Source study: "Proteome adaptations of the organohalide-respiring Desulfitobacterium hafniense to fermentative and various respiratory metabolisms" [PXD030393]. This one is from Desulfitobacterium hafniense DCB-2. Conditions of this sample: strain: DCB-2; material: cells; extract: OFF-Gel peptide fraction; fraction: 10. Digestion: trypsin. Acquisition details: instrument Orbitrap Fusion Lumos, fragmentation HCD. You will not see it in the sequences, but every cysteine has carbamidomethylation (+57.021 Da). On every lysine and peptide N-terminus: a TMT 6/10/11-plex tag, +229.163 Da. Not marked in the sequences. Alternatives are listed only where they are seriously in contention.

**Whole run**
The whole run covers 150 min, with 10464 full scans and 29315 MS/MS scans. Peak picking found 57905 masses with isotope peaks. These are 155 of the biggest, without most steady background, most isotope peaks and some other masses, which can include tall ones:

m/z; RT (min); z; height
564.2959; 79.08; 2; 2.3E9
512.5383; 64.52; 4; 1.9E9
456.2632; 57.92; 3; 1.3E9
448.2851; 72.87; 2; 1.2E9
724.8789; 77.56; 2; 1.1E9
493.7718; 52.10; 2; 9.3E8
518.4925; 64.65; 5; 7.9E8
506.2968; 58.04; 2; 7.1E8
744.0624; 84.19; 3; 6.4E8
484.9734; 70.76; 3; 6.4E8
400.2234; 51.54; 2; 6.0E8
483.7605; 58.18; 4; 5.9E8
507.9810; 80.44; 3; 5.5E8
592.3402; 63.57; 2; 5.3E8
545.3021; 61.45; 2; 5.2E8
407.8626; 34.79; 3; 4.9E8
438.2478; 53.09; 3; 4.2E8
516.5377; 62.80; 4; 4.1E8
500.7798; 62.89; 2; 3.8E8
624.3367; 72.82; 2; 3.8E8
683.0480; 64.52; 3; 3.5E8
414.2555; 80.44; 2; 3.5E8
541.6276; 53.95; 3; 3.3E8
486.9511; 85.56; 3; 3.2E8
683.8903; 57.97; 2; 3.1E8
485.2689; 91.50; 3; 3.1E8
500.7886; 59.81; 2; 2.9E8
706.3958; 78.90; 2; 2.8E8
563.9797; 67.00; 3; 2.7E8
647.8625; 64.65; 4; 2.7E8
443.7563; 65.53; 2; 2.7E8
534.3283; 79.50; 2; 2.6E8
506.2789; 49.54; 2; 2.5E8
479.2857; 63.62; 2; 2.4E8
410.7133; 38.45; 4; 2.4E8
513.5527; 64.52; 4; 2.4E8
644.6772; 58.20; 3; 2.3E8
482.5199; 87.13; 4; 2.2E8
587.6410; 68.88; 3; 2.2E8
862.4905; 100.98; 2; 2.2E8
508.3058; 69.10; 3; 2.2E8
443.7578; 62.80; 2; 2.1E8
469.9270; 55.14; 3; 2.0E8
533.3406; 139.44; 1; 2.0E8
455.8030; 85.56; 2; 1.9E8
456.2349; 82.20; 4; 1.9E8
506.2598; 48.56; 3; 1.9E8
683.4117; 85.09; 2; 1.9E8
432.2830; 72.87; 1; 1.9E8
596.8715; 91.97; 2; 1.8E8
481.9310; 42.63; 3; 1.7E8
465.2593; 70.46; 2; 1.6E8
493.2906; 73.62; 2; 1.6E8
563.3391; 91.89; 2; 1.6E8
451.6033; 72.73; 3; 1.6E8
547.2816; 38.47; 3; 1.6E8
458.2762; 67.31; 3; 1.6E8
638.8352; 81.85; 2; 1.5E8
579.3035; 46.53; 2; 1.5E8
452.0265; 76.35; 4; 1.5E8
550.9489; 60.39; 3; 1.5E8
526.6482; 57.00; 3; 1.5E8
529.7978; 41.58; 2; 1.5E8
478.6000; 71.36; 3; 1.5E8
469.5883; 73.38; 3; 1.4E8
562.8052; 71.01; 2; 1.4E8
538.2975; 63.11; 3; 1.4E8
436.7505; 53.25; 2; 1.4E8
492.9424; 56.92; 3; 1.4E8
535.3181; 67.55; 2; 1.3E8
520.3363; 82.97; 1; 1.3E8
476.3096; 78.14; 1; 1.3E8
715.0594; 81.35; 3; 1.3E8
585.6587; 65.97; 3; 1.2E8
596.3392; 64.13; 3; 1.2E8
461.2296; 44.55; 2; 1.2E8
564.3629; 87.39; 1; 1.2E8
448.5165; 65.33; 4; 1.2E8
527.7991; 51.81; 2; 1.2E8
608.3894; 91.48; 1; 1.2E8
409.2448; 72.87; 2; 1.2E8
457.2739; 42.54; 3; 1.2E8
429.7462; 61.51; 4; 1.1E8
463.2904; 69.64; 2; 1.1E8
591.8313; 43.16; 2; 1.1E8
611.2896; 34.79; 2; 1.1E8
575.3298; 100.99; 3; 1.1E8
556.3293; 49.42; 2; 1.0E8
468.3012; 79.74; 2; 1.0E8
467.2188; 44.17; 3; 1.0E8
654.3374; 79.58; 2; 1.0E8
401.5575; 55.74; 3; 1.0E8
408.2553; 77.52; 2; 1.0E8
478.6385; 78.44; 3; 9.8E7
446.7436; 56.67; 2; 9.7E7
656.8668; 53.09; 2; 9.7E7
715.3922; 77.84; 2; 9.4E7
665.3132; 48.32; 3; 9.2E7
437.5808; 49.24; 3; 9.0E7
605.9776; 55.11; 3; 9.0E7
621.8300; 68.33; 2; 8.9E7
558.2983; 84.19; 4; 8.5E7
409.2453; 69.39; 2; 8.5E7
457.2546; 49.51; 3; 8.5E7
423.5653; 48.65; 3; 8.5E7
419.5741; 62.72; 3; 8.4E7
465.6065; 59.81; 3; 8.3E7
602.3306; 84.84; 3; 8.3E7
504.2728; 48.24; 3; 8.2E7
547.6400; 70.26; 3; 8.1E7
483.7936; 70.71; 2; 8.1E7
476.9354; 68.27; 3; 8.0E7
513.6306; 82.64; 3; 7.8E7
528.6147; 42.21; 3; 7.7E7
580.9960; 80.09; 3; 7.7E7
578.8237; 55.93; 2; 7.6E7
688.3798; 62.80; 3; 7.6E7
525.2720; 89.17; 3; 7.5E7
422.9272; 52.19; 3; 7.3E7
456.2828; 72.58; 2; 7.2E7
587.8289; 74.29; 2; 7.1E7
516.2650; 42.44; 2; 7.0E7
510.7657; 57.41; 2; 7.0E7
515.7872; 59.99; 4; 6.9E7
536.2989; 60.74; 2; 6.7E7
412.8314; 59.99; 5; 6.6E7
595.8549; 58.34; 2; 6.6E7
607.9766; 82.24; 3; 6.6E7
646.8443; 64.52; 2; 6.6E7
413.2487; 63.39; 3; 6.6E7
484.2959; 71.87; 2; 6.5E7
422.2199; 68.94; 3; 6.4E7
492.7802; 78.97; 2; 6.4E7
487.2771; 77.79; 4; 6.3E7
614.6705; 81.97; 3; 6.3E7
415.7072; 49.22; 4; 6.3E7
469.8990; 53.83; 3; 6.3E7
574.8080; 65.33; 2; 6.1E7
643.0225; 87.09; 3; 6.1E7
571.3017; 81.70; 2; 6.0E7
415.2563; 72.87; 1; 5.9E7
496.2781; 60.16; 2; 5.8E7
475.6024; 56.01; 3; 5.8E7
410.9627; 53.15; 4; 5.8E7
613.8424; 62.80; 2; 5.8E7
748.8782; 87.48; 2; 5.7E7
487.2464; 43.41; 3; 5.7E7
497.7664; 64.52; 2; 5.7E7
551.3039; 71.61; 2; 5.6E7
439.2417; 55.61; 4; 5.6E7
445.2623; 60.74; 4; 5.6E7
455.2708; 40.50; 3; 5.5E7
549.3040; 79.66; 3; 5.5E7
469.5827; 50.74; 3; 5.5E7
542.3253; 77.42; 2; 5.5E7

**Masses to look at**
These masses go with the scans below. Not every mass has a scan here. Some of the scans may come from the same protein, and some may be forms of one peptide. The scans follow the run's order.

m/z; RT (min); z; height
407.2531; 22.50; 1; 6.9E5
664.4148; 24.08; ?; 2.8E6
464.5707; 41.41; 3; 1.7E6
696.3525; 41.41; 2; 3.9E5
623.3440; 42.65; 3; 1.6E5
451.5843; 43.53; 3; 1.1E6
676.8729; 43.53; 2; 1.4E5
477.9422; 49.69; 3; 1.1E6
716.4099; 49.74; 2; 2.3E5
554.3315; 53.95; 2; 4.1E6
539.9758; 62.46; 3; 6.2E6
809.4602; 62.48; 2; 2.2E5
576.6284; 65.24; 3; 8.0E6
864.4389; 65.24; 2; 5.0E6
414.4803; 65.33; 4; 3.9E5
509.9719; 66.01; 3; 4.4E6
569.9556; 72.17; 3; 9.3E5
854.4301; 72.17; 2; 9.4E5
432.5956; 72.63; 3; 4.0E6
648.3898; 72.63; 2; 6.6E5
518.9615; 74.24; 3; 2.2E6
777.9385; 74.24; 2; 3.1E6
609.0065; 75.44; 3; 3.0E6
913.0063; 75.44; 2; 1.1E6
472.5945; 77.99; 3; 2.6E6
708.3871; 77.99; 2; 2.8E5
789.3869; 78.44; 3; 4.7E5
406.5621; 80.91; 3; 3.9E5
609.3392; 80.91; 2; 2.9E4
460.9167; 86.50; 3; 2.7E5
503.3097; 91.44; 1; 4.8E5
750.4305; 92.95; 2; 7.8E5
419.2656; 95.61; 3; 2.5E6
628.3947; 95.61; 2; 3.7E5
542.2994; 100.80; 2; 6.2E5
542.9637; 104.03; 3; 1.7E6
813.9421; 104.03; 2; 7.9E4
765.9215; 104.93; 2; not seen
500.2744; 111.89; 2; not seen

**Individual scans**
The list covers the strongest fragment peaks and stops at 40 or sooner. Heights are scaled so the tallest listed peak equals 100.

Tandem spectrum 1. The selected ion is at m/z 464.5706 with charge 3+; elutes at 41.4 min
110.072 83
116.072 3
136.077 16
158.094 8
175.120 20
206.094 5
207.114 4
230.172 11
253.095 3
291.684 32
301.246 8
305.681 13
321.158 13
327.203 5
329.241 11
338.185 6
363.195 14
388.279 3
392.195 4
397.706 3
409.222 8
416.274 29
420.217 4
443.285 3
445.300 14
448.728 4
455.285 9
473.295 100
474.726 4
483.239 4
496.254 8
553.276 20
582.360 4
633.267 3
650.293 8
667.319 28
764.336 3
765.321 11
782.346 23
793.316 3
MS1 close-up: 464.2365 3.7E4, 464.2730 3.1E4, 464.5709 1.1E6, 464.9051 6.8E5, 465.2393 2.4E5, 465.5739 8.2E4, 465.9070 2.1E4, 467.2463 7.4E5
Likeliest peptide: VSGHDNGSAYR (0.99)
Source protein: Prokaryotic membrane lipoprotein lipid attachment site profile (Dhaf_0293, B8G0U2)
Annotation: immonium H 110.07 | immonium Y 136.08 | y1-NH3 158.09 | y1 175.12 | whole tag 230.17 | int HD 253.10 | a1 301.25 | b4^2 305.68 | y2-NH3 321.16 | b1 329.24 | y2 338.19 | b5^2 363.20 | a2 388.28 | y3-NH3 392.20 | y3 409.22 | b2 416.27 | b6^2 420.22 | a3 445.30 | b7^2 448.73 | b3-H2O 455.29 | b3 473.30 | b8-H2O^2 483.24 | y4 496.25 | y5 553.28 | y6-NH3 650.29 | y6 667.32 | y7-H2O 764.34 | y7-NH3 765.32 | y7 782.35

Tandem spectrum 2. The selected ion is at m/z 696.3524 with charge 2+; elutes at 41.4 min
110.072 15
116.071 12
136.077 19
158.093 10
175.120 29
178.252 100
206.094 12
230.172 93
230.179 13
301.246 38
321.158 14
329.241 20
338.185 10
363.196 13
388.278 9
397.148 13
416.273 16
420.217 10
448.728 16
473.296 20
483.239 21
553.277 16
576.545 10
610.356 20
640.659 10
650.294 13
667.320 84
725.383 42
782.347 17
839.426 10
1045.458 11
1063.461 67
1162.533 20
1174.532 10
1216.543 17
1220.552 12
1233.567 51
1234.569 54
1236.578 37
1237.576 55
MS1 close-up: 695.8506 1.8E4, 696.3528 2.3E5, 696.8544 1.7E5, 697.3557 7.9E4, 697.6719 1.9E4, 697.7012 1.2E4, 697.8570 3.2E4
Same neutral mass as scan 1, in a different charge state and at about the same time. Shared peaks include that scan's b5^2, b6^2, b7^2, y1, y2, y5, y6 and y7.
Likeliest peptide: VSGHDNGSAYR (0.99)
Source protein: Prokaryotic membrane lipoprotein lipid attachment site profile (Dhaf_0293, B8G0U2)
Annotation: immonium H 110.07 | immonium Y 136.08 | y1-NH3 158.09 | y1 175.12 | whole tag 230.17 | a1 301.25 | y2-NH3 321.16 | b1 329.24 | y2 338.19 | b5^2 363.20 | a2 388.28 | int SGHD 397.15 | b2 416.27 | b6^2 420.22 | b7^2 448.73 | b3 473.30 | b8-H2O^2 483.24 | y5 553.28 | b4 610.36 | y6-NH3 650.29 | y6 667.32 | b5 725.38 | y7 782.35 | b6 839.43 | y10-H2O 1045.46 | y10 1063.46

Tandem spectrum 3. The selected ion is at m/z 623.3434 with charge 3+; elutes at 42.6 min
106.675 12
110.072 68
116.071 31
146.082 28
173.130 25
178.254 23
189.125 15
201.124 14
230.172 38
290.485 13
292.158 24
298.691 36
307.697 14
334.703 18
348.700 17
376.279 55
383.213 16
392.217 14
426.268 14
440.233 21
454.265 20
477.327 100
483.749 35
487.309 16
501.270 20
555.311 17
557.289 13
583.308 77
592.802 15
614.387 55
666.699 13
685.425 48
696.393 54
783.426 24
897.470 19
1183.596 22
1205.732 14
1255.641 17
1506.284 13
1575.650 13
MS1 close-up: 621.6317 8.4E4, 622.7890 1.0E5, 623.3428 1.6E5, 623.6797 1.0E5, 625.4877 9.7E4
Likeliest peptide: SHEISNSQAAHTK (0.99)
Source protein: Methyl-accepting chemotaxis sensory transducer (Dhaf_0164, B8FZE9)
Annotation: immonium H 110.07 | int IS-CO 173.13 | int IS 201.12 | whole tag 230.17 | b3^2 292.16 | y3-H2O^2 298.69 | y3^2 307.70 | y4-NH3^2 334.70 | b4^2 348.70 | y1 376.28 | b5-H2O^2 383.21 | b5^2 392.22 | a2 426.27 | b6-H2O^2 440.23 | b2 454.27 | y2 477.33 | b7-H2O^2 483.75 | a3 555.31 | b3 583.31 | y3 614.39 | y4 685.43 | b4 696.39 | b5 783.43 | b6 897.47 | b9 1183.60

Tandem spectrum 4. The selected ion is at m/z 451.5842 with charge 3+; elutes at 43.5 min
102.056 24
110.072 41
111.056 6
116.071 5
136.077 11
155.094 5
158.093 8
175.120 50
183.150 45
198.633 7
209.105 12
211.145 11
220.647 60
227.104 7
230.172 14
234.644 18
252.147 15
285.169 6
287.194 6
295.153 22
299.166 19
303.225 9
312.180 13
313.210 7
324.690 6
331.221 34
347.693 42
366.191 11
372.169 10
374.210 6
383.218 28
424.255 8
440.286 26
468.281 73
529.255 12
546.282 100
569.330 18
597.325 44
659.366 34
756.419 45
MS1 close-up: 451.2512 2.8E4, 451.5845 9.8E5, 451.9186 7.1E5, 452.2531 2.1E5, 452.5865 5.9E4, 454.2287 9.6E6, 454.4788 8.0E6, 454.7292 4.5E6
Likeliest peptide: THEPIYAHR (0.99)
Source protein: PAS modulated sigma54 specific transcriptional regulator, Fis family (Dhaf_2971, B8FYS1)
Annotation: immonium E 102.06 | immonium H 110.07 | immonium Y 136.08 | y1-NH3 158.09 | y1 175.12 | int PI-CO 183.15 | int AH 209.11 | int PI 211.15 | int EP 227.10 | whole tag 230.17 | b2^2 234.64 | y2-NH3 295.15 | b3^2 299.17 | a1 303.23 | y2 312.18 | b1 331.22 | b4^2 347.69 | y3-NH3 366.19 | int YAH 372.17 | int PIY 374.21 | y3 383.22 | a2 440.29 | b2 468.28 | y4-NH3 529.26 | y4 546.28 | a3 569.33 | b3 597.33 | y5 659.37 | y6 756.42

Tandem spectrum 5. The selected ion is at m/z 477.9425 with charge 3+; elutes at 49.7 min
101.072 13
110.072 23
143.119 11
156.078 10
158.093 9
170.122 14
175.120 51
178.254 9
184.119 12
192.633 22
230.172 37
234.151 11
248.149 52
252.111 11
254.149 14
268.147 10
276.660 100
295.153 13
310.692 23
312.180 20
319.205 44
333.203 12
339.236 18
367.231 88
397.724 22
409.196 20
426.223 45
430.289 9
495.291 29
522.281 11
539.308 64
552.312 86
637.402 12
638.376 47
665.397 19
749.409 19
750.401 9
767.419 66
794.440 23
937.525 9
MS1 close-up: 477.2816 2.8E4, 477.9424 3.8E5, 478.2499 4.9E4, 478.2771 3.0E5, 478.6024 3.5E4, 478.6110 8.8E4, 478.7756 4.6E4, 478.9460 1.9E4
Likeliest peptide: HQGIEVINHR (0.99)
Source protein: Stage 0 sporulation protein A homolog (Dhaf_1529, B8FP56)
Annotation: immonium Q 101.07 | immonium H 110.07 | y1-NH3 158.09 | y1 175.12 | b1^2 184.12 | whole tag 230.17 | b2^2 248.15 | int NH 252.11 | b3-NH3^2 268.15 | b3^2 276.66 | y2-NH3 295.15 | y2 312.18 | b4^2 333.20 | a1 339.24 | b1 367.23 | b5^2 397.72 | y3-NH3 409.20 | y3 426.22 | b2 495.29 | y4-NH3 522.28 | y4 539.31 | b3 552.31 | a4 637.40 | y5 638.38 | b4 665.40 | y6-H2O 749.41 | y6 767.42 | b5 794.44 | y8 937.53

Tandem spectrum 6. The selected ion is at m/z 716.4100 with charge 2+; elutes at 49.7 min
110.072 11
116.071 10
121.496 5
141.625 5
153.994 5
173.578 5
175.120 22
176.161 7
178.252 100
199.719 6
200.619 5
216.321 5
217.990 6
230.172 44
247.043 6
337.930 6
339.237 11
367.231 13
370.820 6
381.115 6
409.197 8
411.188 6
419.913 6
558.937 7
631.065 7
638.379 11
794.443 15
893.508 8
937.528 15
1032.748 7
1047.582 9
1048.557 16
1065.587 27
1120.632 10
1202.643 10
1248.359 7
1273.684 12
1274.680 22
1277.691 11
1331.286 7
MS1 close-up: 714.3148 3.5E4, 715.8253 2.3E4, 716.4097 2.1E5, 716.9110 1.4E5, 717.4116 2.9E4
Same neutral mass as scan 5, at another charge and at about the same time. Recurring here: scan 5's b1, b5, y1, y5 and y8.
Likeliest peptide: HQGIEVINHR (0.99)
Source protein: Stage 0 sporulation protein A homolog (Dhaf_1529, B8FP56)
Annotation: immonium H 110.07 | y1 175.12 | whole tag 230.17 | a1 339.24 | b1 367.23 | y3-NH3 409.20 | y5 638.38 | b5 794.44 | b6 893.51 | y8 937.53 | y9-H2O 1047.58 | y9-NH3 1048.56 | y9 1065.59 | b8 1120.63

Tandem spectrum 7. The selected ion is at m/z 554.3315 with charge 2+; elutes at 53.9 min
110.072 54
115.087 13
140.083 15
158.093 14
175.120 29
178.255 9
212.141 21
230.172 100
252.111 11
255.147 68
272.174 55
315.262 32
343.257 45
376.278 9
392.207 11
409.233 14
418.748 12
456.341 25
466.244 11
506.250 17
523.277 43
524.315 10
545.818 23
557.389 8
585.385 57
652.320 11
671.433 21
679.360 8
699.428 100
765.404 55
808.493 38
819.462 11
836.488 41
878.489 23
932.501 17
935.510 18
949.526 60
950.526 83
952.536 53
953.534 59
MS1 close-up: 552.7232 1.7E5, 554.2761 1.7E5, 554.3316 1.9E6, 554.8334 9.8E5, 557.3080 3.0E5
Likeliest peptide: ILENHPR (0.99)
Source protein: Transcriptional regulator, Crp/Fnr family (Dhaf_3071, B8G033)
Annotation: immonium H 110.07 | y1-NH3 158.09 | y1 175.12 | whole tag 230.17 | int NH 252.11 | y2-NH3 255.15 | y2 272.17 | a1 315.26 | b1 343.26 | y3-NH3 392.21 | y3 409.23 | b5^2 418.75 | b2 456.34 | y4-NH3 506.25 | y4 523.28 | prec-NH3^2 545.82 | a3 557.39 | b3 585.39 | y5 652.32 | a4 671.43 | b4 699.43 | y6 765.40 | a5 808.49 | b5-NH3 819.46 | b5 836.49

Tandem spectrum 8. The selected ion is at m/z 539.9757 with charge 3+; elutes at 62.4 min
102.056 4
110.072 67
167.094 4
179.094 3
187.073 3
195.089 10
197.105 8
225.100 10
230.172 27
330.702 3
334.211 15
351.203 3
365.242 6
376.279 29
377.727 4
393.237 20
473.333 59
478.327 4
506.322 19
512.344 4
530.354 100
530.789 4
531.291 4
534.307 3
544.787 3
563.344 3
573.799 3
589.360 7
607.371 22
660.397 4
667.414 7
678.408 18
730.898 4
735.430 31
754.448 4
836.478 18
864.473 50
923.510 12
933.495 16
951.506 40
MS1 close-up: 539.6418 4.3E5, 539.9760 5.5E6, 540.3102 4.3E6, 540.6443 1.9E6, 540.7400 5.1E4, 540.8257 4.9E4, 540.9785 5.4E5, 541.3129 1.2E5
Likeliest peptide: YLTAGESHGPK (0.99)
Source protein: Chorismate synthase (aroC, B8FQ92)
Annotation: immonium E 102.06 | immonium H 110.07 | int HG-CO 167.09 | int GE 187.07 | int HG 195.09 | int SH-CO 197.11 | int SH 225.10 | whole tag 230.17 | y4^2 334.21 | a1 365.24 | y1 376.28 | y5^2 377.73 | b1 393.24 | y2 473.33 | a2 478.33 | b2 506.32 | y3-H2O 512.34 | y3 530.35 | b8^2 544.79 | b3-H2O 589.36 | b3 607.37 | b4-H2O 660.40 | y4 667.41 | b4 678.41 | b5 735.43 | y5 754.45 | a6 836.48 | b6 864.47 | a7 923.51 | b7-H2O 933.50 | b7 951.51

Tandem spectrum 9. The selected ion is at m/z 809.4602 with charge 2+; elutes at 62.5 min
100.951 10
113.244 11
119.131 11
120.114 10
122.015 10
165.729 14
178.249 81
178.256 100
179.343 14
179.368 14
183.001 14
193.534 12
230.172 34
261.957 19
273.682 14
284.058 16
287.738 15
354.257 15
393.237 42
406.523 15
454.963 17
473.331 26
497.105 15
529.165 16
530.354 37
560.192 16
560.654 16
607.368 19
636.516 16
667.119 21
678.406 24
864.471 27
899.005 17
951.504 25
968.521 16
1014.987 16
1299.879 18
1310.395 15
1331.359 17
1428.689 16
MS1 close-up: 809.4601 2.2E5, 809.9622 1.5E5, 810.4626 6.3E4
Same neutral mass as scan 8, in a different charge state and at about the same time. The peaks in common include scan 8's b1, b3, b4, b6, b7, y2 and y3.
Likeliest peptide: YLTAGESHGPK (0.99)
Source protein: Chorismate synthase (aroC, B8FQ92)
Annotation: whole tag 230.17 | b1 393.24 | y2 473.33 | y3 530.35 | b3 607.37 | b4 678.41 | b6 864.47 | b7 951.50

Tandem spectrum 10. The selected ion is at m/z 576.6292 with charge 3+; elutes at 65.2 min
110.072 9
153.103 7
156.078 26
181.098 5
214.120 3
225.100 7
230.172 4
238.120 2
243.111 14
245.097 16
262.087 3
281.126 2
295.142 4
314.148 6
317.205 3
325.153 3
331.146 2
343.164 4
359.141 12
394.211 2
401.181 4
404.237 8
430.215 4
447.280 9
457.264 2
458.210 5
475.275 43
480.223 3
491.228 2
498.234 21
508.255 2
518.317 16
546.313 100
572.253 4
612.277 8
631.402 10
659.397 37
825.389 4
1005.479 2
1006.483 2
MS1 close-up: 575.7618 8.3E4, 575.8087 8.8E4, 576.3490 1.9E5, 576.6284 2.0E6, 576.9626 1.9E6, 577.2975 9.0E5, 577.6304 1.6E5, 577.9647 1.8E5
Likeliest peptide: SSAAIPM[+15.9949]NVNPSASH (0.90); alternatively SSAAIP[+15.9949]MNVNPSASH (0.05)
Source protein: Protease HtpX homolog (htpX, B8G2E4)
Annotation (top candidate): immonium H 110.07 | y1 156.08 | int NV 214.12 | y2-H2O 225.10 | whole tag 230.17 | y2 243.11 | int PM[+15.9949] 245.10 | int M[+15.9949]N 262.09 | y3 314.15 | b1 317.21 | int PSAS 343.16 | int PM[+15.9949]N 359.14 | y4 401.18 | b2 404.24 | a3 447.28 | b3-H2O 457.26 | int PM[+15.9949]NV 458.21 | b3 475.28 | y5-H2O 480.22 | y5 498.23 | a4 518.32 | b4 546.31 | int PM[+15.9949]NVN 572.25 | y6 612.28 | a5 631.40 | b5 659.40 | y8 825.39 | y10-CH4SO 1005.48 | y10-CH4SO iso1 1006.48

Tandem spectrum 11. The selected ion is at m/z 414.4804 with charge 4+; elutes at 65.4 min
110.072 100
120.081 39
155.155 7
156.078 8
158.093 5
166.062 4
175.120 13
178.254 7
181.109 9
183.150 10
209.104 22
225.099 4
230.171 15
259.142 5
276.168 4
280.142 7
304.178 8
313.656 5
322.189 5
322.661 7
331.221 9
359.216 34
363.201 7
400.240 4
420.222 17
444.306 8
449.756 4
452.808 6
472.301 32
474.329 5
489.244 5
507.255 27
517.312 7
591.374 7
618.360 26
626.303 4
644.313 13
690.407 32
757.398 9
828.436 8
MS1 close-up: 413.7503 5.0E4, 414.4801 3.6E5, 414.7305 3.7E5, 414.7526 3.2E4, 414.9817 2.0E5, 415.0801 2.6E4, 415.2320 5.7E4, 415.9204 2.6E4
Likeliest peptide: ELFAHAIHSGSTR (0.99)
Source protein: PAS modulated sigma54 specific transcriptional regulator, Fis family (Dhaf_2971, B8FYS1)
Annotation: immonium H 110.07 | immonium F 120.08 | y1-NH3 158.09 | y1 175.12 | int AH-CO 181.11 | int AH 209.10 | int HS 225.10 | whole tag 230.17 | y2-NH3 259.14 | y2 276.17 | int AHA 280.14 | y6-H2O^2 313.66 | int HAI 322.19 | y6^2 322.66 | a1 331.22 | b1 359.22 | y3 363.20 | y4 420.22 | a2 444.31 | b6^2 449.76 | b2 472.30 | y5-H2O 489.24 | y5 507.26 | a3 591.37 | y6-H2O 626.30 | y6 644.31 | b4 690.41 | y7 757.40 | y8 828.44

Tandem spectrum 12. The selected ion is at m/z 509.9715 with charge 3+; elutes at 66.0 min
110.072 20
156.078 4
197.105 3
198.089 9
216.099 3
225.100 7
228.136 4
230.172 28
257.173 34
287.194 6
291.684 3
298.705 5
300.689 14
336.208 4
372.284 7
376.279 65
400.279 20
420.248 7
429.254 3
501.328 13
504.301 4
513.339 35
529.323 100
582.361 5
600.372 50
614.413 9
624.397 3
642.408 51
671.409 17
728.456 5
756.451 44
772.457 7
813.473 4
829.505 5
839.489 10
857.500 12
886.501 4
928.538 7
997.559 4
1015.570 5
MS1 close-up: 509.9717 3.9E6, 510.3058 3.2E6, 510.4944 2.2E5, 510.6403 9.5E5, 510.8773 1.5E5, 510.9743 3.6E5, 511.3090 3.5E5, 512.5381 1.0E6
Likeliest peptide: GLEINTASHK (0.99)
Source protein: Stage 0 sporulation protein A homolog (Dhaf_1529, B8FP56)
Annotation: immonium H 110.07 | int SH-CO 197.11 | int NT-H2O 198.09 | int NT 216.10 | int SH 225.10 | int IN 228.14 | whole tag 230.17 | y2^2 257.17 | b1 287.19 | y3-H2O^2 291.68 | y3^2 300.69 | y4^2 336.21 | a2 372.28 | y1 376.28 | b2 400.28 | a3 501.33 | prec-NH3^3 504.30 | y2 513.34 | b3 529.32 | y3-H2O 582.36 | y3 600.37 | a4 614.41 | b4-H2O 624.40 | b4 642.41 | y4 671.41 | a5 728.46 | b5 756.45 | y5 772.46 | a6 829.51 | b6-H2O 839.49 | b6 857.50 | y6 886.50 | b7 928.54 | b8-H2O 997.56 | b8 1015.57

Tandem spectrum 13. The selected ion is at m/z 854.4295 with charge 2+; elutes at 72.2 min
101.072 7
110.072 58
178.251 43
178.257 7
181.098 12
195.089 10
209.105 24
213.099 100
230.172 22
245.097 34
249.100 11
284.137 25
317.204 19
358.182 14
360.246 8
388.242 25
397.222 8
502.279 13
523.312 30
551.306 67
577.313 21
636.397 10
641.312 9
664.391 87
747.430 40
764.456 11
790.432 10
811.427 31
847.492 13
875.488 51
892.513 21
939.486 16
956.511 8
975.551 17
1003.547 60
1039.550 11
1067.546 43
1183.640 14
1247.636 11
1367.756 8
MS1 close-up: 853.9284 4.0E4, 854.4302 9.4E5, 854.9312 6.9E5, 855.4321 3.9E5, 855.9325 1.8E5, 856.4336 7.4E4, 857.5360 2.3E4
Likeliest peptide: SAYLM[+15.9949]QQPM[+15.9949]LAHG (0.99)
Source protein: Uncharacterized protein (Dhaf_4204, B8FTW9)
Annotation: immonium Q 101.07 | immonium H 110.07 | y2-H2O 195.09 | int AH 209.11 | y2 213.10 | whole tag 230.17 | int PM[+15.9949] 245.10 | y3 284.14 | b1 317.20 | int PM[+15.9949]L 358.18 | a2 360.25 | b2 388.24 | y4 397.22 | a3 523.31 | b3 551.31 | y6-CH4SO 577.31 | a4 636.40 | y6 641.31 | b4 664.39 | b5-CH4SO 747.43 | b5 811.43 | b6-CH4SO 875.49 | b6 939.49 | b7-CH4SO 1003.55 | a7 1039.55 | b7 1067.55 | b9-CH4SO 1247.64

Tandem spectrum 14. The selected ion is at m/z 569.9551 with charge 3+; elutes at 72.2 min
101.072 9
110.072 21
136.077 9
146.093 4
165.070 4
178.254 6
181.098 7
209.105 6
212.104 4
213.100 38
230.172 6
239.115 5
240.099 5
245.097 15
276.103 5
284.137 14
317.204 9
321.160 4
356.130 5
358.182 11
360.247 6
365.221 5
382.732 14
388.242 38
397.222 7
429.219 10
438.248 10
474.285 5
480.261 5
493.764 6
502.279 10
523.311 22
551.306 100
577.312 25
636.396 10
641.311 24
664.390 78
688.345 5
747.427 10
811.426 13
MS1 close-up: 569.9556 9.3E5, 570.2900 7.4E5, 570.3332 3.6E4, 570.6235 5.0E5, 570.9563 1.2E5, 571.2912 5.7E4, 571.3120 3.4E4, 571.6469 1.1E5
Same neutral mass as scan 13, at another charge and at about the same time. Recurring here: scan 13's b2, b3, b4, b5, y2, y3, y4 and y6.
Likeliest peptide: SAYLM[+15.9949]QQPM[+15.9949]LAHG (0.99)
Source protein: Uncharacterized protein (Dhaf_4204, B8FTW9)
Annotation: immonium Q 101.07 | immonium H 110.07 | immonium Y 136.08 | int AH 209.11 | y2 213.10 | whole tag 230.17 | int PM[+15.9949] 245.10 | int M[+15.9949]Q 276.10 | y3 284.14 | b1 317.20 | y6^2 321.16 | int PM[+15.9949]L 358.18 | a2 360.25 | b2 388.24 | y4 397.22 | int PM[+15.9949]LA 429.22 | y5-CH4SO 480.26 | a3 523.31 | b3 551.31 | y6-CH4SO 577.31 | a4 636.40 | y6 641.31 | b4 664.39 | b5-CH4SO 747.43 | b5 811.43

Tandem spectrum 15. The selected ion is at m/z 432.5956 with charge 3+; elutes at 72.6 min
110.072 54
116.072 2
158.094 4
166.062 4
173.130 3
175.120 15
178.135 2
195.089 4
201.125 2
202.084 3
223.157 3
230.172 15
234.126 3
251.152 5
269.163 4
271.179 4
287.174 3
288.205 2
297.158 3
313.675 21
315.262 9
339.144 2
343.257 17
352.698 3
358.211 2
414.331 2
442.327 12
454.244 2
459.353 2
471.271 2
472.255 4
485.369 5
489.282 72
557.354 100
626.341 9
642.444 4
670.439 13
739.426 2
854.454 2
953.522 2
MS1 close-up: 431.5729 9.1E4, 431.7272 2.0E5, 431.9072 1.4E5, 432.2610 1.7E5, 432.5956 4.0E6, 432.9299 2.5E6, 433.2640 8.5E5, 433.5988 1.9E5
Likeliest peptide: IVDLHGGSIR (0.99)
Source protein: histidine kinase (Dhaf_1741, B8FPX3)
Annotation: immonium H 110.07 | y1-NH3 158.09 | int SI-CO 173.13 | y1 175.12 | int HG 195.09 | int SI 201.13 | int GGS 202.08 | int LH-CO 223.16 | whole tag 230.17 | int LH 251.15 | y2-NH3 271.18 | y2 288.21 | y6^2 313.68 | a1 315.26 | int HGGS 339.14 | b1 343.26 | y3-NH3 358.21 | a2 414.33 | b2 442.33 | y5-H2O 471.27 | y5-NH3 472.26 | y5 489.28 | b3 557.35 | y6 626.34 | a4 642.44 | b4 670.44 | y7 739.43 | y8 854.45 | y9 953.52

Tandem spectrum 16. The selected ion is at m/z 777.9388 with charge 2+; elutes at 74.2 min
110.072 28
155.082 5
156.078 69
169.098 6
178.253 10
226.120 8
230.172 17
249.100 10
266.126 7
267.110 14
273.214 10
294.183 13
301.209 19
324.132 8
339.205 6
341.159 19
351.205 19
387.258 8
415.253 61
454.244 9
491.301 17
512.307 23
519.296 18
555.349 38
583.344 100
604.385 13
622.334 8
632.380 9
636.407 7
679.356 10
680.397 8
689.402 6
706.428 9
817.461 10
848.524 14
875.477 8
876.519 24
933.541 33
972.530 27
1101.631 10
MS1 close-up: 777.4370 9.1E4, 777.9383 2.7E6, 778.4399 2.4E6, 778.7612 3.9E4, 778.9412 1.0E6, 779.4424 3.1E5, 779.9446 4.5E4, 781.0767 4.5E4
Likeliest peptide: ANPAPPVGPALGQH (0.99)
Source protein: Large ribosomal subunit protein uL11 (rplK, B8G1V0)
Annotation: immonium H 110.07 | int GP 155.08 | y1 156.08 | int PA 169.10 | int GPA 226.12 | whole tag 230.17 | y2-H2O 266.13 | y2-NH3 267.11 | a1 273.21 | int PPV 294.18 | b1 301.21 | y3-NH3 324.13 | int GPAL 339.21 | y3 341.16 | int PPVG 351.21 | a2 387.26 | b2 415.25 | y4 454.24 | b3 512.31 | int PAPPVG 519.30 | a4 555.35 | b4 583.34 | y6 622.33 | y7 679.36 | b5 680.40 | a7 848.52 | y9 875.48 | b7 876.52 | b8 933.54 | y10 972.53 | b10 1101.63

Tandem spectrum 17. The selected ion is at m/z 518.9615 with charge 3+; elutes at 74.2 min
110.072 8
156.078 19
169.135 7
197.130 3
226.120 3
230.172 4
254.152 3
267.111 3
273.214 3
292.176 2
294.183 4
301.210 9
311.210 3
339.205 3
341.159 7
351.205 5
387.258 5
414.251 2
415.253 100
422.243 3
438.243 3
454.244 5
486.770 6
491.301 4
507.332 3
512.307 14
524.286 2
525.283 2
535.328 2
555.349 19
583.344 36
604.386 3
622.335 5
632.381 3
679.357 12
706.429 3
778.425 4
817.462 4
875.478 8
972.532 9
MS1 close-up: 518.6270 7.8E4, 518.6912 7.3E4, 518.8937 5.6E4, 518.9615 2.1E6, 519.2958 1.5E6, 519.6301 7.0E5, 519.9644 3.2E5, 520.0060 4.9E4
The same neutral mass as scan 16, at another charge and at about the same time. Recurring here: scan 16's b4, y1, y3, y4, y6, y7, y9 and y10.
Likeliest peptide: ANPAPPVGPALGQH (0.99)
Source protein: Large ribosomal subunit protein uL11 (rplK, B8G1V0)
Annotation: immonium H 110.07 | y1 156.08 | int PV-CO 169.14 | int PV 197.13 | int GPA 226.12 | whole tag 230.17 | int PVG 254.15 | y2-NH3 267.11 | a1 273.21 | int PPV 294.18 | b1 301.21 | int GPAL 339.21 | y3 341.16 | int PPVG 351.21 | a2 387.26 | b2 415.25 | int PVGPA 422.24 | y9^2 438.24 | y4 454.24 | y10^2 486.77 | b3 512.31 | y5 525.28 | int PVGPAL 535.33 | a4 555.35 | b4 583.34 | y6 622.34 | y7 679.36 | y8 778.43 | y9 875.48 | y10 972.53

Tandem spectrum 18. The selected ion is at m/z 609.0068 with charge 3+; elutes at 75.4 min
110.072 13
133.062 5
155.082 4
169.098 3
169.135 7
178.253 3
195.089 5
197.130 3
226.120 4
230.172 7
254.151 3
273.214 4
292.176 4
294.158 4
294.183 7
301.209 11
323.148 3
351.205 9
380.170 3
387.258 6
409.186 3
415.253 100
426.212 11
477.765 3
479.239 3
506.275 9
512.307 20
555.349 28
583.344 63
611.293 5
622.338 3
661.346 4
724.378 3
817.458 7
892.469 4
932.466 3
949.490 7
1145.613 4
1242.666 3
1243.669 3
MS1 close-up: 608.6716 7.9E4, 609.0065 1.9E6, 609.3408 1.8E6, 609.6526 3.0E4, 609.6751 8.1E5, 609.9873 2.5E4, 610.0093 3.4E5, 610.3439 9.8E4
Relative to scan 16, the neutral mass is about 270.14 Da heavier. The peaks in common include scan 16's b1, b2, b3 and b4. Moved by the same mass: scan 16's y1 to 426.21 (y4 here), y3 to 611.29 (y6 here), y4 to 724.38 (y7 here), y6 to 892.47 (y9 here), y7 to 949.49 (y10 here).
Likeliest peptide: ANPAPPVGPALGQHGVN (0.99)
Source protein: Large ribosomal subunit protein uL11 (rplK, B8G1V0)
Annotation: immonium H 110.07 | y1 133.06 | int GP 155.08 | int PA 169.10 | int PV-CO 169.14 | int HG 195.09 | int PV 197.13 | int GPA 226.12 | whole tag 230.17 | int PVG 254.15 | a1 273.21 | int HGV 294.16 | int PPV 294.18 | b1 301.21 | int GQH 323.15 | int PPVG 351.21 | int GQHG 380.17 | a2 387.26 | y4-NH3 409.19 | b2 415.25 | y4 426.21 | b3 512.31 | a4 555.35 | b4 583.34 | y6 611.29 | y7 724.38 | y9 892.47 | y10-NH3 932.47 | y10 949.49 | y12 1145.61 | y13 1242.67 | y13 iso1 1243.67

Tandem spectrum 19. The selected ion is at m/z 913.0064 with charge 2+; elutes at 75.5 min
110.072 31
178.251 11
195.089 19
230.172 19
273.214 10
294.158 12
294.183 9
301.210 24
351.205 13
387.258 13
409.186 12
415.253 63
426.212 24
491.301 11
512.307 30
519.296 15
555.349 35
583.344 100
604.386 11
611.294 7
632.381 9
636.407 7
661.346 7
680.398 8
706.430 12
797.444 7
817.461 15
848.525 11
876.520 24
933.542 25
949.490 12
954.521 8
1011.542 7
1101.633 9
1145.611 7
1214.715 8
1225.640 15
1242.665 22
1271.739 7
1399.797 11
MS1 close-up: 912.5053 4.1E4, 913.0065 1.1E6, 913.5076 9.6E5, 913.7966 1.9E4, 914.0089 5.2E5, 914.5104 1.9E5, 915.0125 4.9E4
The same neutral mass as scan 18, in a different charge state and at about the same time. Shared peaks include scan 18's b2, b3, b4, y4, y6, y10, y12 and y13.
Likeliest peptide: ANPAPPVGPALGQHGVN (0.99)
Source protein: Large ribosomal subunit protein uL11 (rplK, B8G1V0)
Annotation: immonium H 110.07 | int HG 195.09 | whole tag 230.17 | a1 273.21 | int HGV 294.16 | int PPV 294.18 | b1 301.21 | int PPVG 351.21 | a2 387.26 | y4-NH3 409.19 | b2 415.25 | y4 426.21 | b3 512.31 | int PAPPVG 519.30 | a4 555.35 | b4 583.34 | y6 611.29 | b5 680.40 | b15^2 797.44 | a7 848.53 | b7 876.52 | b8 933.54 | y10 949.49 | b10 1101.63 | y12 1145.61 | b11 1214.72 | y13-NH3 1225.64 | y13 1242.67 | b12 1271.74 | b13 1399.80

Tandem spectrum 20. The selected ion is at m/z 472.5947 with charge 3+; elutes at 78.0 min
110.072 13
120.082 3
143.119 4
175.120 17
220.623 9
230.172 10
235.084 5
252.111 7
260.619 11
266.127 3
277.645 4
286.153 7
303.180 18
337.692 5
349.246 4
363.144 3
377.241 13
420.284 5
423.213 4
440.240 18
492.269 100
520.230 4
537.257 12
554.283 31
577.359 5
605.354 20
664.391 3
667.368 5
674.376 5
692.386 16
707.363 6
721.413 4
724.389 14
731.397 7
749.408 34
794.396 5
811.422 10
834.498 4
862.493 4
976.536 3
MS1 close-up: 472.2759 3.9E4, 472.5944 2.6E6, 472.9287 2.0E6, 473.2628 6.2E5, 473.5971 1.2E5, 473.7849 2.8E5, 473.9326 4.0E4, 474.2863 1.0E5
Likeliest peptide: FDLSGLNHQR (0.99)
Source protein: ATP phosphoribosyltransferase (hisG, B8FP18)
Annotation: immonium H 110.07 | immonium F 120.08 | y1 175.12 | y3^2 220.62 | whole tag 230.17 | int NH 252.11 | int HQ 266.13 | y4^2 277.65 | y2-NH3 286.15 | y2 303.18 | a1 349.25 | b1 377.24 | y3-NH3 423.21 | y3 440.24 | b2 492.27 | y4-NH3 537.26 | y4 554.28 | a3 577.36 | b3 605.35 | a4 664.39 | y5 667.37 | b4-H2O 674.38 | b4 692.39 | y6-NH3 707.36 | a5 721.41 | y6 724.39 | b5-H2O 731.40 | b5 749.41 | y7-NH3 794.40 | y7 811.42 | a6 834.50 | b6 862.49 | b7 976.54

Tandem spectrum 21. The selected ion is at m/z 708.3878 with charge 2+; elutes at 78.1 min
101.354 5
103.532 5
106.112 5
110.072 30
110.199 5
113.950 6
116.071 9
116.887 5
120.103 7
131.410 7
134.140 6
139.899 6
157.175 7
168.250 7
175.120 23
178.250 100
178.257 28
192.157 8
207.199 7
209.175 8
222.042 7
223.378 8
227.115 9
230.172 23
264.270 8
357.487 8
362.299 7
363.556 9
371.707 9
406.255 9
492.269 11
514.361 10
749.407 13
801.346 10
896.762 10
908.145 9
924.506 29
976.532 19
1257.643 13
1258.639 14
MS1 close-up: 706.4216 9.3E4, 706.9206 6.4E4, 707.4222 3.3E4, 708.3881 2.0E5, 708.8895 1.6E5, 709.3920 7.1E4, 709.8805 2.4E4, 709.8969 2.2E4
The same neutral mass as scan 20, in a different charge state and at about the same time. Shared peaks include that scan's b2, b5, b7 and y1.
Likeliest peptide: FDLSGLNHQR (0.90)
Source protein: ATP phosphoribosyltransferase (hisG, B8FP18)
Annotation: immonium H 110.07 | y1 175.12 | whole tag 230.17 | b2 492.27 | b5 749.41 | y8 924.51 | b7 976.53

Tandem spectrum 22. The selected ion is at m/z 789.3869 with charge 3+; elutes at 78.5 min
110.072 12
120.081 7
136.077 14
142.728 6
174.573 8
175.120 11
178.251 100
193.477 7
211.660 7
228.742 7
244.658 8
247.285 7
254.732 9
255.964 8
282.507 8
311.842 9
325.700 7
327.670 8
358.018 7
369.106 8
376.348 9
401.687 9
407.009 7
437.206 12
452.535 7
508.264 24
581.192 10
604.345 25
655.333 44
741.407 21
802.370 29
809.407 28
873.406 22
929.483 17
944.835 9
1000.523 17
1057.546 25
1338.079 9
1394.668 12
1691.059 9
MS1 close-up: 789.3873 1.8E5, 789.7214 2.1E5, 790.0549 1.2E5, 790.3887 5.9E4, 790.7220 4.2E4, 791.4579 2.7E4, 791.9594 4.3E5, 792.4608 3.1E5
Likeliest peptide: YDFM[+15.9949]AVSSYGASTHSSGVVR (0.99)
Source protein: Hypoxanthine phosphoribosyltransferase (Dhaf_1437, B8FNW6)
Annotation: immonium H 110.07 | immonium F 120.08 | immonium Y 136.08 | y1 175.12 | int VSSY 437.21 | b2 508.26 | y6 604.35 | b3 655.33 | y7 741.41 | b4 802.37 | b5-CH4SO 809.41 | b5 873.41 | y9 929.48 | y10 1000.52 | y11 1057.55 | y14 1394.67

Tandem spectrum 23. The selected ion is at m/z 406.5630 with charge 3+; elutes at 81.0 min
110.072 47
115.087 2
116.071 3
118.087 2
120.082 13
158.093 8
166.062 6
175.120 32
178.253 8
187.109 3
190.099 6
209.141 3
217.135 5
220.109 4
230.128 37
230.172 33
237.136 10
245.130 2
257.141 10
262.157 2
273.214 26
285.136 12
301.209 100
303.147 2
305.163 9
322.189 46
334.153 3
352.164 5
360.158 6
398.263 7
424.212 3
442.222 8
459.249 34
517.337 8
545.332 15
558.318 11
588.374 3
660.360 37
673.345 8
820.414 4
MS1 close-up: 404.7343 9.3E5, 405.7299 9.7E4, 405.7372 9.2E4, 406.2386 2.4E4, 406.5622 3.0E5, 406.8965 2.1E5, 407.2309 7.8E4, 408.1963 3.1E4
Likeliest peptide: APFDVHFR (0.99)
Source protein: Prevent-host-death family protein (Dhaf_4056, B8FT50)
Annotation: immonium H 110.07 | immonium F 120.08 | y1-NH3 158.09 | y1 175.12 | int VH-CO 209.14 | int PF-CO 217.14 | y3^2 230.13 | whole tag 230.17 | int VH 237.14 | int PF 245.13 | int HF-CO 257.14 | a1 273.21 | int HF 285.14 | b1 301.21 | y2-NH3 305.16 | y2 322.19 | int DVH 352.16 | int PFD 360.16 | b2 398.26 | y3-NH3 442.22 | y3 459.25 | a3 517.34 | b3 545.33 | y4 558.32 | b4 660.36 | y5 673.35 | y6 820.41

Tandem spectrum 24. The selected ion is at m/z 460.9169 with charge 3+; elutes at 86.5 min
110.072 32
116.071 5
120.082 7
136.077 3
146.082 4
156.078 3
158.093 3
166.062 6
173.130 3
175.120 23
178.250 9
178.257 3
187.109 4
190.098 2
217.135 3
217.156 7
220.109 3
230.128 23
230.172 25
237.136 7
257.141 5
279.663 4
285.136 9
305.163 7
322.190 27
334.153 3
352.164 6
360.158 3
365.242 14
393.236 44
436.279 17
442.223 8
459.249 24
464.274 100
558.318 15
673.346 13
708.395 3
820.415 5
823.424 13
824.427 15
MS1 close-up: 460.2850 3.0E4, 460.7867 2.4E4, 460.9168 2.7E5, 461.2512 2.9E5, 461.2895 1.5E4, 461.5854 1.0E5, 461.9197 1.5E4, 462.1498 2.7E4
Relative to scan 23, this peptide measures about 163.06 Da heavier. The peaks in common include scan 23's y1, y2, y3, y3^2, y4, y5 and y6. Shifted by that mass: scan 23's b1 to 464.27 (b2 here), b3 to 708.40 (b4 here), b4 to 823.42 (b5 here).
Likeliest peptide: YAPFDVHFR (0.99)
Source protein: Prevent-host-death family protein (Dhaf_4056, B8FT50)
Annotation: immonium H 110.07 | immonium F 120.08 | immonium Y 136.08 | y1-NH3 158.09 | y1 175.12 | y3^2 230.13 | whole tag 230.17 | int VH 237.14 | int HF-CO 257.14 | y4^2 279.66 | int HF 285.14 | y2-NH3 305.16 | y2 322.19 | int DVH 352.16 | int PFD 360.16 | a1 365.24 | b1 393.24 | a2 436.28 | y3-NH3 442.22 | y3 459.25 | b2 464.27 | y4 558.32 | y5 673.35 | b4 708.40 | y6 820.42 | b5 823.42

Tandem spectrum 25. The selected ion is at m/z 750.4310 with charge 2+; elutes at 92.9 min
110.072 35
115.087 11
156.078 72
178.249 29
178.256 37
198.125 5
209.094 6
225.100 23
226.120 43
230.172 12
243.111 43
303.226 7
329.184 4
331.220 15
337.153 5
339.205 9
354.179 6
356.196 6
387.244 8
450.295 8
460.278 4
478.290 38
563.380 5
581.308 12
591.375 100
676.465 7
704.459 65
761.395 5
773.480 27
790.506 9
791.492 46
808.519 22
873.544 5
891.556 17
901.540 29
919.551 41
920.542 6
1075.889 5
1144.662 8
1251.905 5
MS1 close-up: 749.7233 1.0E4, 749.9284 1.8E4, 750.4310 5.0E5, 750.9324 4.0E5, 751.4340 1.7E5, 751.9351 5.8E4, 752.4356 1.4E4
Likeliest peptide: TFLISQPQLSH (0.99)
Source protein: Transcriptional regulator, LysR family (Dhaf_0810, B8FWY7)
Annotation: immonium H 110.07 | y1 156.08 | int QP-CO 198.13 | y2-H2O 225.10 | int QP 226.12 | whole tag 230.17 | y2 243.11 | a1 303.23 | int ISQ 329.18 | b1 331.22 | int PQL 339.21 | int QPQ 354.18 | y3 356.20 | a2 450.30 | b2-H2O 460.28 | b2 478.29 | a3 563.38 | y5 581.31 | b3 591.38 | a4 676.47 | b4 704.46 | b5-H2O 773.48 | b5 791.49 | a6 891.56 | b6-H2O 901.54 | b6 919.55 | b8 1144.66

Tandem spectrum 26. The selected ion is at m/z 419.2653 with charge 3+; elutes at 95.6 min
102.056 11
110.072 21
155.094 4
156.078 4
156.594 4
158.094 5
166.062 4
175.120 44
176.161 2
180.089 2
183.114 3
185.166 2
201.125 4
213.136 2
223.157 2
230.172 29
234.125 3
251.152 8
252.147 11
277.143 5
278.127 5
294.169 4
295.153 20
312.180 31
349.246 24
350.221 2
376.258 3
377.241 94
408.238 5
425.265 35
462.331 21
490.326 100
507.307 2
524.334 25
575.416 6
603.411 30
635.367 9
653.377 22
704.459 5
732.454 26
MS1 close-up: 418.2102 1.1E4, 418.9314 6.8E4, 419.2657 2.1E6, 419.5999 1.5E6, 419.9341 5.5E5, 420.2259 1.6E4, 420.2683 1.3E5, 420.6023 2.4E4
Likeliest peptide: FLIEVIHR (0.99)
Source protein: Uncharacterized protein (Dhaf_3035, B8FZZ7)
Annotation: immonium E 102.06 | immonium H 110.07 | y2^2 156.59 | y1-NH3 158.09 | y1 175.12 | y3^2 213.14 | int IH-CO 223.16 | whole tag 230.17 | int IH 251.15 | y2-H2O 294.17 | y2-NH3 295.15 | y2 312.18 | a1 349.25 | int VIH 350.22 | b1 377.24 | y3-NH3 408.24 | y3 425.27 | a2 462.33 | b2 490.33 | y4-NH3 507.31 | y4 524.33 | a3 575.42 | b3 603.41 | y5-H2O 635.37 | y5 653.38 | a4 704.46 | b4 732.45

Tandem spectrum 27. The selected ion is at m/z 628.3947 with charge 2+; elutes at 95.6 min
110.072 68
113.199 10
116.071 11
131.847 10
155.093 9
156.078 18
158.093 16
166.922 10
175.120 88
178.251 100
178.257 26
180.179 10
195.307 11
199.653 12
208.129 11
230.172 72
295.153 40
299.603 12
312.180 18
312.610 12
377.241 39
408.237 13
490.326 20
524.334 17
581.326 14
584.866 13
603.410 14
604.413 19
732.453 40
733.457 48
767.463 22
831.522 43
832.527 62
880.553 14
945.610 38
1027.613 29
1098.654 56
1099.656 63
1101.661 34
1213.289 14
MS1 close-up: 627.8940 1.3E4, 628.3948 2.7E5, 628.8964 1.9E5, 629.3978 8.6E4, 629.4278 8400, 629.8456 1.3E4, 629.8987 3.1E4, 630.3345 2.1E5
Same neutral mass as scan 26, at another charge and at about the same time. Recurring here: scan 26's b1, b2, b3, b4, y1, y2 and y4.
Likeliest peptide: FLIEVIHR (0.99)
Source protein: Uncharacterized protein (Dhaf_3035, B8FZZ7)
Annotation: immonium H 110.07 | y1-NH3 158.09 | y1 175.12 | whole tag 230.17 | y2-NH3 295.15 | y2 312.18 | b1 377.24 | y3-NH3 408.24 | b2 490.33 | y4 524.33 | b3 603.41 | b4 732.45 | b5 831.52

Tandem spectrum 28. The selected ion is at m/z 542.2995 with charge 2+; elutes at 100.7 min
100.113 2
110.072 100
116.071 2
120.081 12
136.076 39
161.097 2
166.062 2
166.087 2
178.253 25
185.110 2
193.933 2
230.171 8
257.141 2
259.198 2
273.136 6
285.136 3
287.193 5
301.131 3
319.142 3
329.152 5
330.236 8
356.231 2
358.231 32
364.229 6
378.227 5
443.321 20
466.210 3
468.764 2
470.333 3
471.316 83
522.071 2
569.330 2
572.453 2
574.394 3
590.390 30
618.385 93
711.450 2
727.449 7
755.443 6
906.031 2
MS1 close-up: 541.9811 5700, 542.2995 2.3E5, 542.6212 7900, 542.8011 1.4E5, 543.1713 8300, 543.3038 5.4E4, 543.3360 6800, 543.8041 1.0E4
Likeliest peptide: GALFHYF (0.98)
Source protein: Transcriptional regulator, TetR family (Dhaf_3295, B8G2G3)
Annotation: immonium H 110.07 | immonium F 120.08 | immonium Y 136.08 | y1 166.09 | whole tag 230.17 | int FH-CO 257.14 | a1 259.20 | int HY-CO 273.14 | int FH 285.14 | b1 287.19 | int HY 301.13 | y2 329.15 | a2 330.24 | b2 358.23 | b5^2 378.23 | a3 443.32 | y3 466.21 | b3 471.32 | a4 590.39 | b4 618.39 | a5 727.45 | b5 755.44

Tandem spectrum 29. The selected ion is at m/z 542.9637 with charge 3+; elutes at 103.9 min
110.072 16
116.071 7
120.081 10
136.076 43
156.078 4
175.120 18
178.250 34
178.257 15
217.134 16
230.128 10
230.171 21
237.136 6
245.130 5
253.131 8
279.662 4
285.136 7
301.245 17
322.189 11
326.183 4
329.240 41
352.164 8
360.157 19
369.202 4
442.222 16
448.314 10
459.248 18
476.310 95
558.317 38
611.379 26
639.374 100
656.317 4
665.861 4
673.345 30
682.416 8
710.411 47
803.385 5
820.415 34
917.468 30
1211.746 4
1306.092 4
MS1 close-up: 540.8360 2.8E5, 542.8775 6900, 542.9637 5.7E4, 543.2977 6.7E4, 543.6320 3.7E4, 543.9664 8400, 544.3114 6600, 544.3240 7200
Compared with scan 24, this peptide measures about 246.14 Da heavier. Shared peaks include scan 24's y1, y2, y3, y3^2, y4, y4^2, y5 and y6. Moved by the same mass: that scan's b1 to 639.37 (b3 here), b2 to 710.41 (b4 here).
Likeliest peptide: VFYAPFDVHFR (0.99)
Source protein: Prevent-host-death family protein (Dhaf_4056, B8FT50)
Annotation: immonium H 110.07 | immonium F 120.08 | immonium Y 136.08 | y1 175.12 | int PF-CO 217.13 | y3^2 230.13 | whole tag 230.17 | int VH 237.14 | int PF 245.13 | y4^2 279.66 | int HF 285.14 | a1 301.25 | y2 322.19 | b1 329.24 | int DVH 352.16 | int PFD 360.16 | y3-NH3 442.22 | a2 448.31 | y3 459.25 | b2 476.31 | y4 558.32 | a3 611.38 | b3 639.37 | y5-NH3 656.32 | y5 673.35 | a4 682.42 | b4 710.41 | y6-NH3 803.39 | y6 820.42 | y7 917.47

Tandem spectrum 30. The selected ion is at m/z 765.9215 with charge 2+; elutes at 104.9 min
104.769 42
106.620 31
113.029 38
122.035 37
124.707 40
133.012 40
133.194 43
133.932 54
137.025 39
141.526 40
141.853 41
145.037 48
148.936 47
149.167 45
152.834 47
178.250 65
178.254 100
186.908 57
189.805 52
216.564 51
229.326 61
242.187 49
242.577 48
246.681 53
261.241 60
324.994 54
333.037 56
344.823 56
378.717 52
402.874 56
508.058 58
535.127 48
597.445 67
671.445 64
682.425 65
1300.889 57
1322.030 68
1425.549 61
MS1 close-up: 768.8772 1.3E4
Likeliest peptide: unknown

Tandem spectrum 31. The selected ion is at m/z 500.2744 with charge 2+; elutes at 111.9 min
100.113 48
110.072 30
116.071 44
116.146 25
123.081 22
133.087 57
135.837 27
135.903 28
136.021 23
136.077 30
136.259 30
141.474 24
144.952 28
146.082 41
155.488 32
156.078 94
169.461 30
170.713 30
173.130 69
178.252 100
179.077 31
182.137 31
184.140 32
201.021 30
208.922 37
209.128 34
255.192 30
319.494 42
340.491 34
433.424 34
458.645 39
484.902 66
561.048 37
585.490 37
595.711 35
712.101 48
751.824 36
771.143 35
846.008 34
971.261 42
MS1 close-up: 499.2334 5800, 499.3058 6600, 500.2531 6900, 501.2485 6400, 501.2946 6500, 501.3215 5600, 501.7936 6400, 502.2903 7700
Likeliest peptide: no confident match

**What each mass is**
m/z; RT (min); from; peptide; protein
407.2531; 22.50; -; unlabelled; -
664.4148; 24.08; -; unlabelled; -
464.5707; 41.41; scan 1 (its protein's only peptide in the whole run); VSGHDNGSAYR; Prokaryotic membrane lipoprotein lipid attachment site profile (B8G0U2) (rests on one peptide)
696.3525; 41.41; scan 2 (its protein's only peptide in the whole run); VSGHDNGSAYR; Prokaryotic membrane lipoprotein lipid attachment site profile (B8G0U2) (rests on one peptide)
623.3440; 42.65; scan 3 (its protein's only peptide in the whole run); SHEISNSQAAHTK; Methyl-accepting chemotaxis sensory transducer (B8FZE9) (rests on one peptide)
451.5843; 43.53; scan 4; THEPIYAHR; PAS modulated sigma54 specific transcriptional regulator, Fis family (B8FYS1)
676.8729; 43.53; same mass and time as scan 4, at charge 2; THEPIYAHR; PAS modulated sigma54 specific transcriptional regulator, Fis family (B8FYS1)
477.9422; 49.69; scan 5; HQGIEVINHR; Stage 0 sporulation protein A homolog (B8FP56)
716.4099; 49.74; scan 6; HQGIEVINHR; Stage 0 sporulation protein A homolog (B8FP56)
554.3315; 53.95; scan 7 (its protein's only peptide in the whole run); ILENHPR; Transcriptional regulator, Crp/Fnr family (B8G033) (rests on one peptide)
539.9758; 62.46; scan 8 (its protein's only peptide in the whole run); YLTAGESHGPK; aroC (rests on one peptide)
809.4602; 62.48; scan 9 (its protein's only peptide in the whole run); YLTAGESHGPK; aroC (rests on one peptide)
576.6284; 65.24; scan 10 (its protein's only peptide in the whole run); SSAAIPM[+15.9949]NVNPSASH (site uncertain); htpX (rests on one peptide)
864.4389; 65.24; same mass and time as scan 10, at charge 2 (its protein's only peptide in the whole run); SSAAIPM[+15.9949]NVNPSASH (site uncertain); htpX (rests on one peptide)
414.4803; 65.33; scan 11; ELFAHAIHSGSTR; PAS modulated sigma54 specific transcriptional regulator, Fis family (B8FYS1)
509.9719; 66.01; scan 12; GLEINTASHK; Stage 0 sporulation protein A homolog (B8FP56)
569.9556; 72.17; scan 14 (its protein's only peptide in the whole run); SAYLM[+15.9949]QQPM[+15.9949]LAHG; Uncharacterized protein (B8FTW9) (rests on one peptide)
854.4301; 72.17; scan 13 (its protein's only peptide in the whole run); SAYLM[+15.9949]QQPM[+15.9949]LAHG; Uncharacterized protein (B8FTW9) (rests on one peptide)
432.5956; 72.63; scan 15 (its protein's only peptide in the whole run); IVDLHGGSIR; histidine kinase (B8FPX3) (rests on one peptide)
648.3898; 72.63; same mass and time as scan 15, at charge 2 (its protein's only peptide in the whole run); IVDLHGGSIR; histidine kinase (B8FPX3) (rests on one peptide)
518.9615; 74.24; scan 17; ANPAPPVGPALGQH; rplK
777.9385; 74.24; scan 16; ANPAPPVGPALGQH; rplK
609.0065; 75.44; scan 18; ANPAPPVGPALGQHGVN; rplK
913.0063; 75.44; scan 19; ANPAPPVGPALGQHGVN; rplK
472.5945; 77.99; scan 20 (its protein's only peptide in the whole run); FDLSGLNHQR; hisG (rests on one peptide)
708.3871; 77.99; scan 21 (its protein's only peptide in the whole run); FDLSGLNHQR; hisG (rests on one peptide)
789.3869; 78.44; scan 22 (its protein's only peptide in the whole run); YDFM[+15.9949]AVSSYGASTHSSGVVR; Hypoxanthine phosphoribosyltransferase (B8FNW6) (rests on one peptide)
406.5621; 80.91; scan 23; APFDVHFR; Prevent-host-death family protein (B8FT50)
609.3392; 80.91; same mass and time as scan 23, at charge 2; APFDVHFR; Prevent-host-death family protein (B8FT50)
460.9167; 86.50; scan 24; YAPFDVHFR; Prevent-host-death family protein (B8FT50)
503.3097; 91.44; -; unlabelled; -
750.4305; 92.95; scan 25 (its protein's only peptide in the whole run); TFLISQPQLSH; Transcriptional regulator, LysR family (B8FWY7) (rests on one peptide)
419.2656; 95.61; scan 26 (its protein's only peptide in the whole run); FLIEVIHR; Uncharacterized protein (B8FZZ7) (rests on one peptide)
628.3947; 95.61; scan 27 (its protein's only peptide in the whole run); FLIEVIHR; Uncharacterized protein (B8FZZ7) (rests on one peptide)
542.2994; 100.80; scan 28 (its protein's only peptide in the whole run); GALFHYF; Transcriptional regulator, TetR family (B8G2G3) (rests on one peptide)
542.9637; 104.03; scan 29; VFYAPFDVHFR; Prevent-host-death family protein (B8FT50)
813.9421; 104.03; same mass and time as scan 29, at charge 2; VFYAPFDVHFR; Prevent-host-death family protein (B8FT50)
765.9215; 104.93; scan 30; unlabelled; -
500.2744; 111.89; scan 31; unlabelled; -

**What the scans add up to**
- Scans 4 and 11: 2 peptides of PAS modulated sigma54 specific transcriptional regulator, Fis family (Dhaf_2971, B8FYS1). These scans cover residues 78-86 and 191-203 of its 465 residues.
- Scans 5, 6 and 12: 2 peptides of Stage 0 sporulation protein A homolog (Dhaf_1529, B8FP56). These scans cover residues 126-145 of its 228 residues.
- Scans 16, 17, 18 and 19: 2 peptides of Large ribosomal subunit protein uL11 (rplK, B8G1V0). These scans cover residues 18-34 of its 142 residues.
- Scans 23, 24 and 29: 3 peptides of Prevent-host-death family protein (Dhaf_4056, B8FT50). These scans cover residues 133-143 of its 257 residues.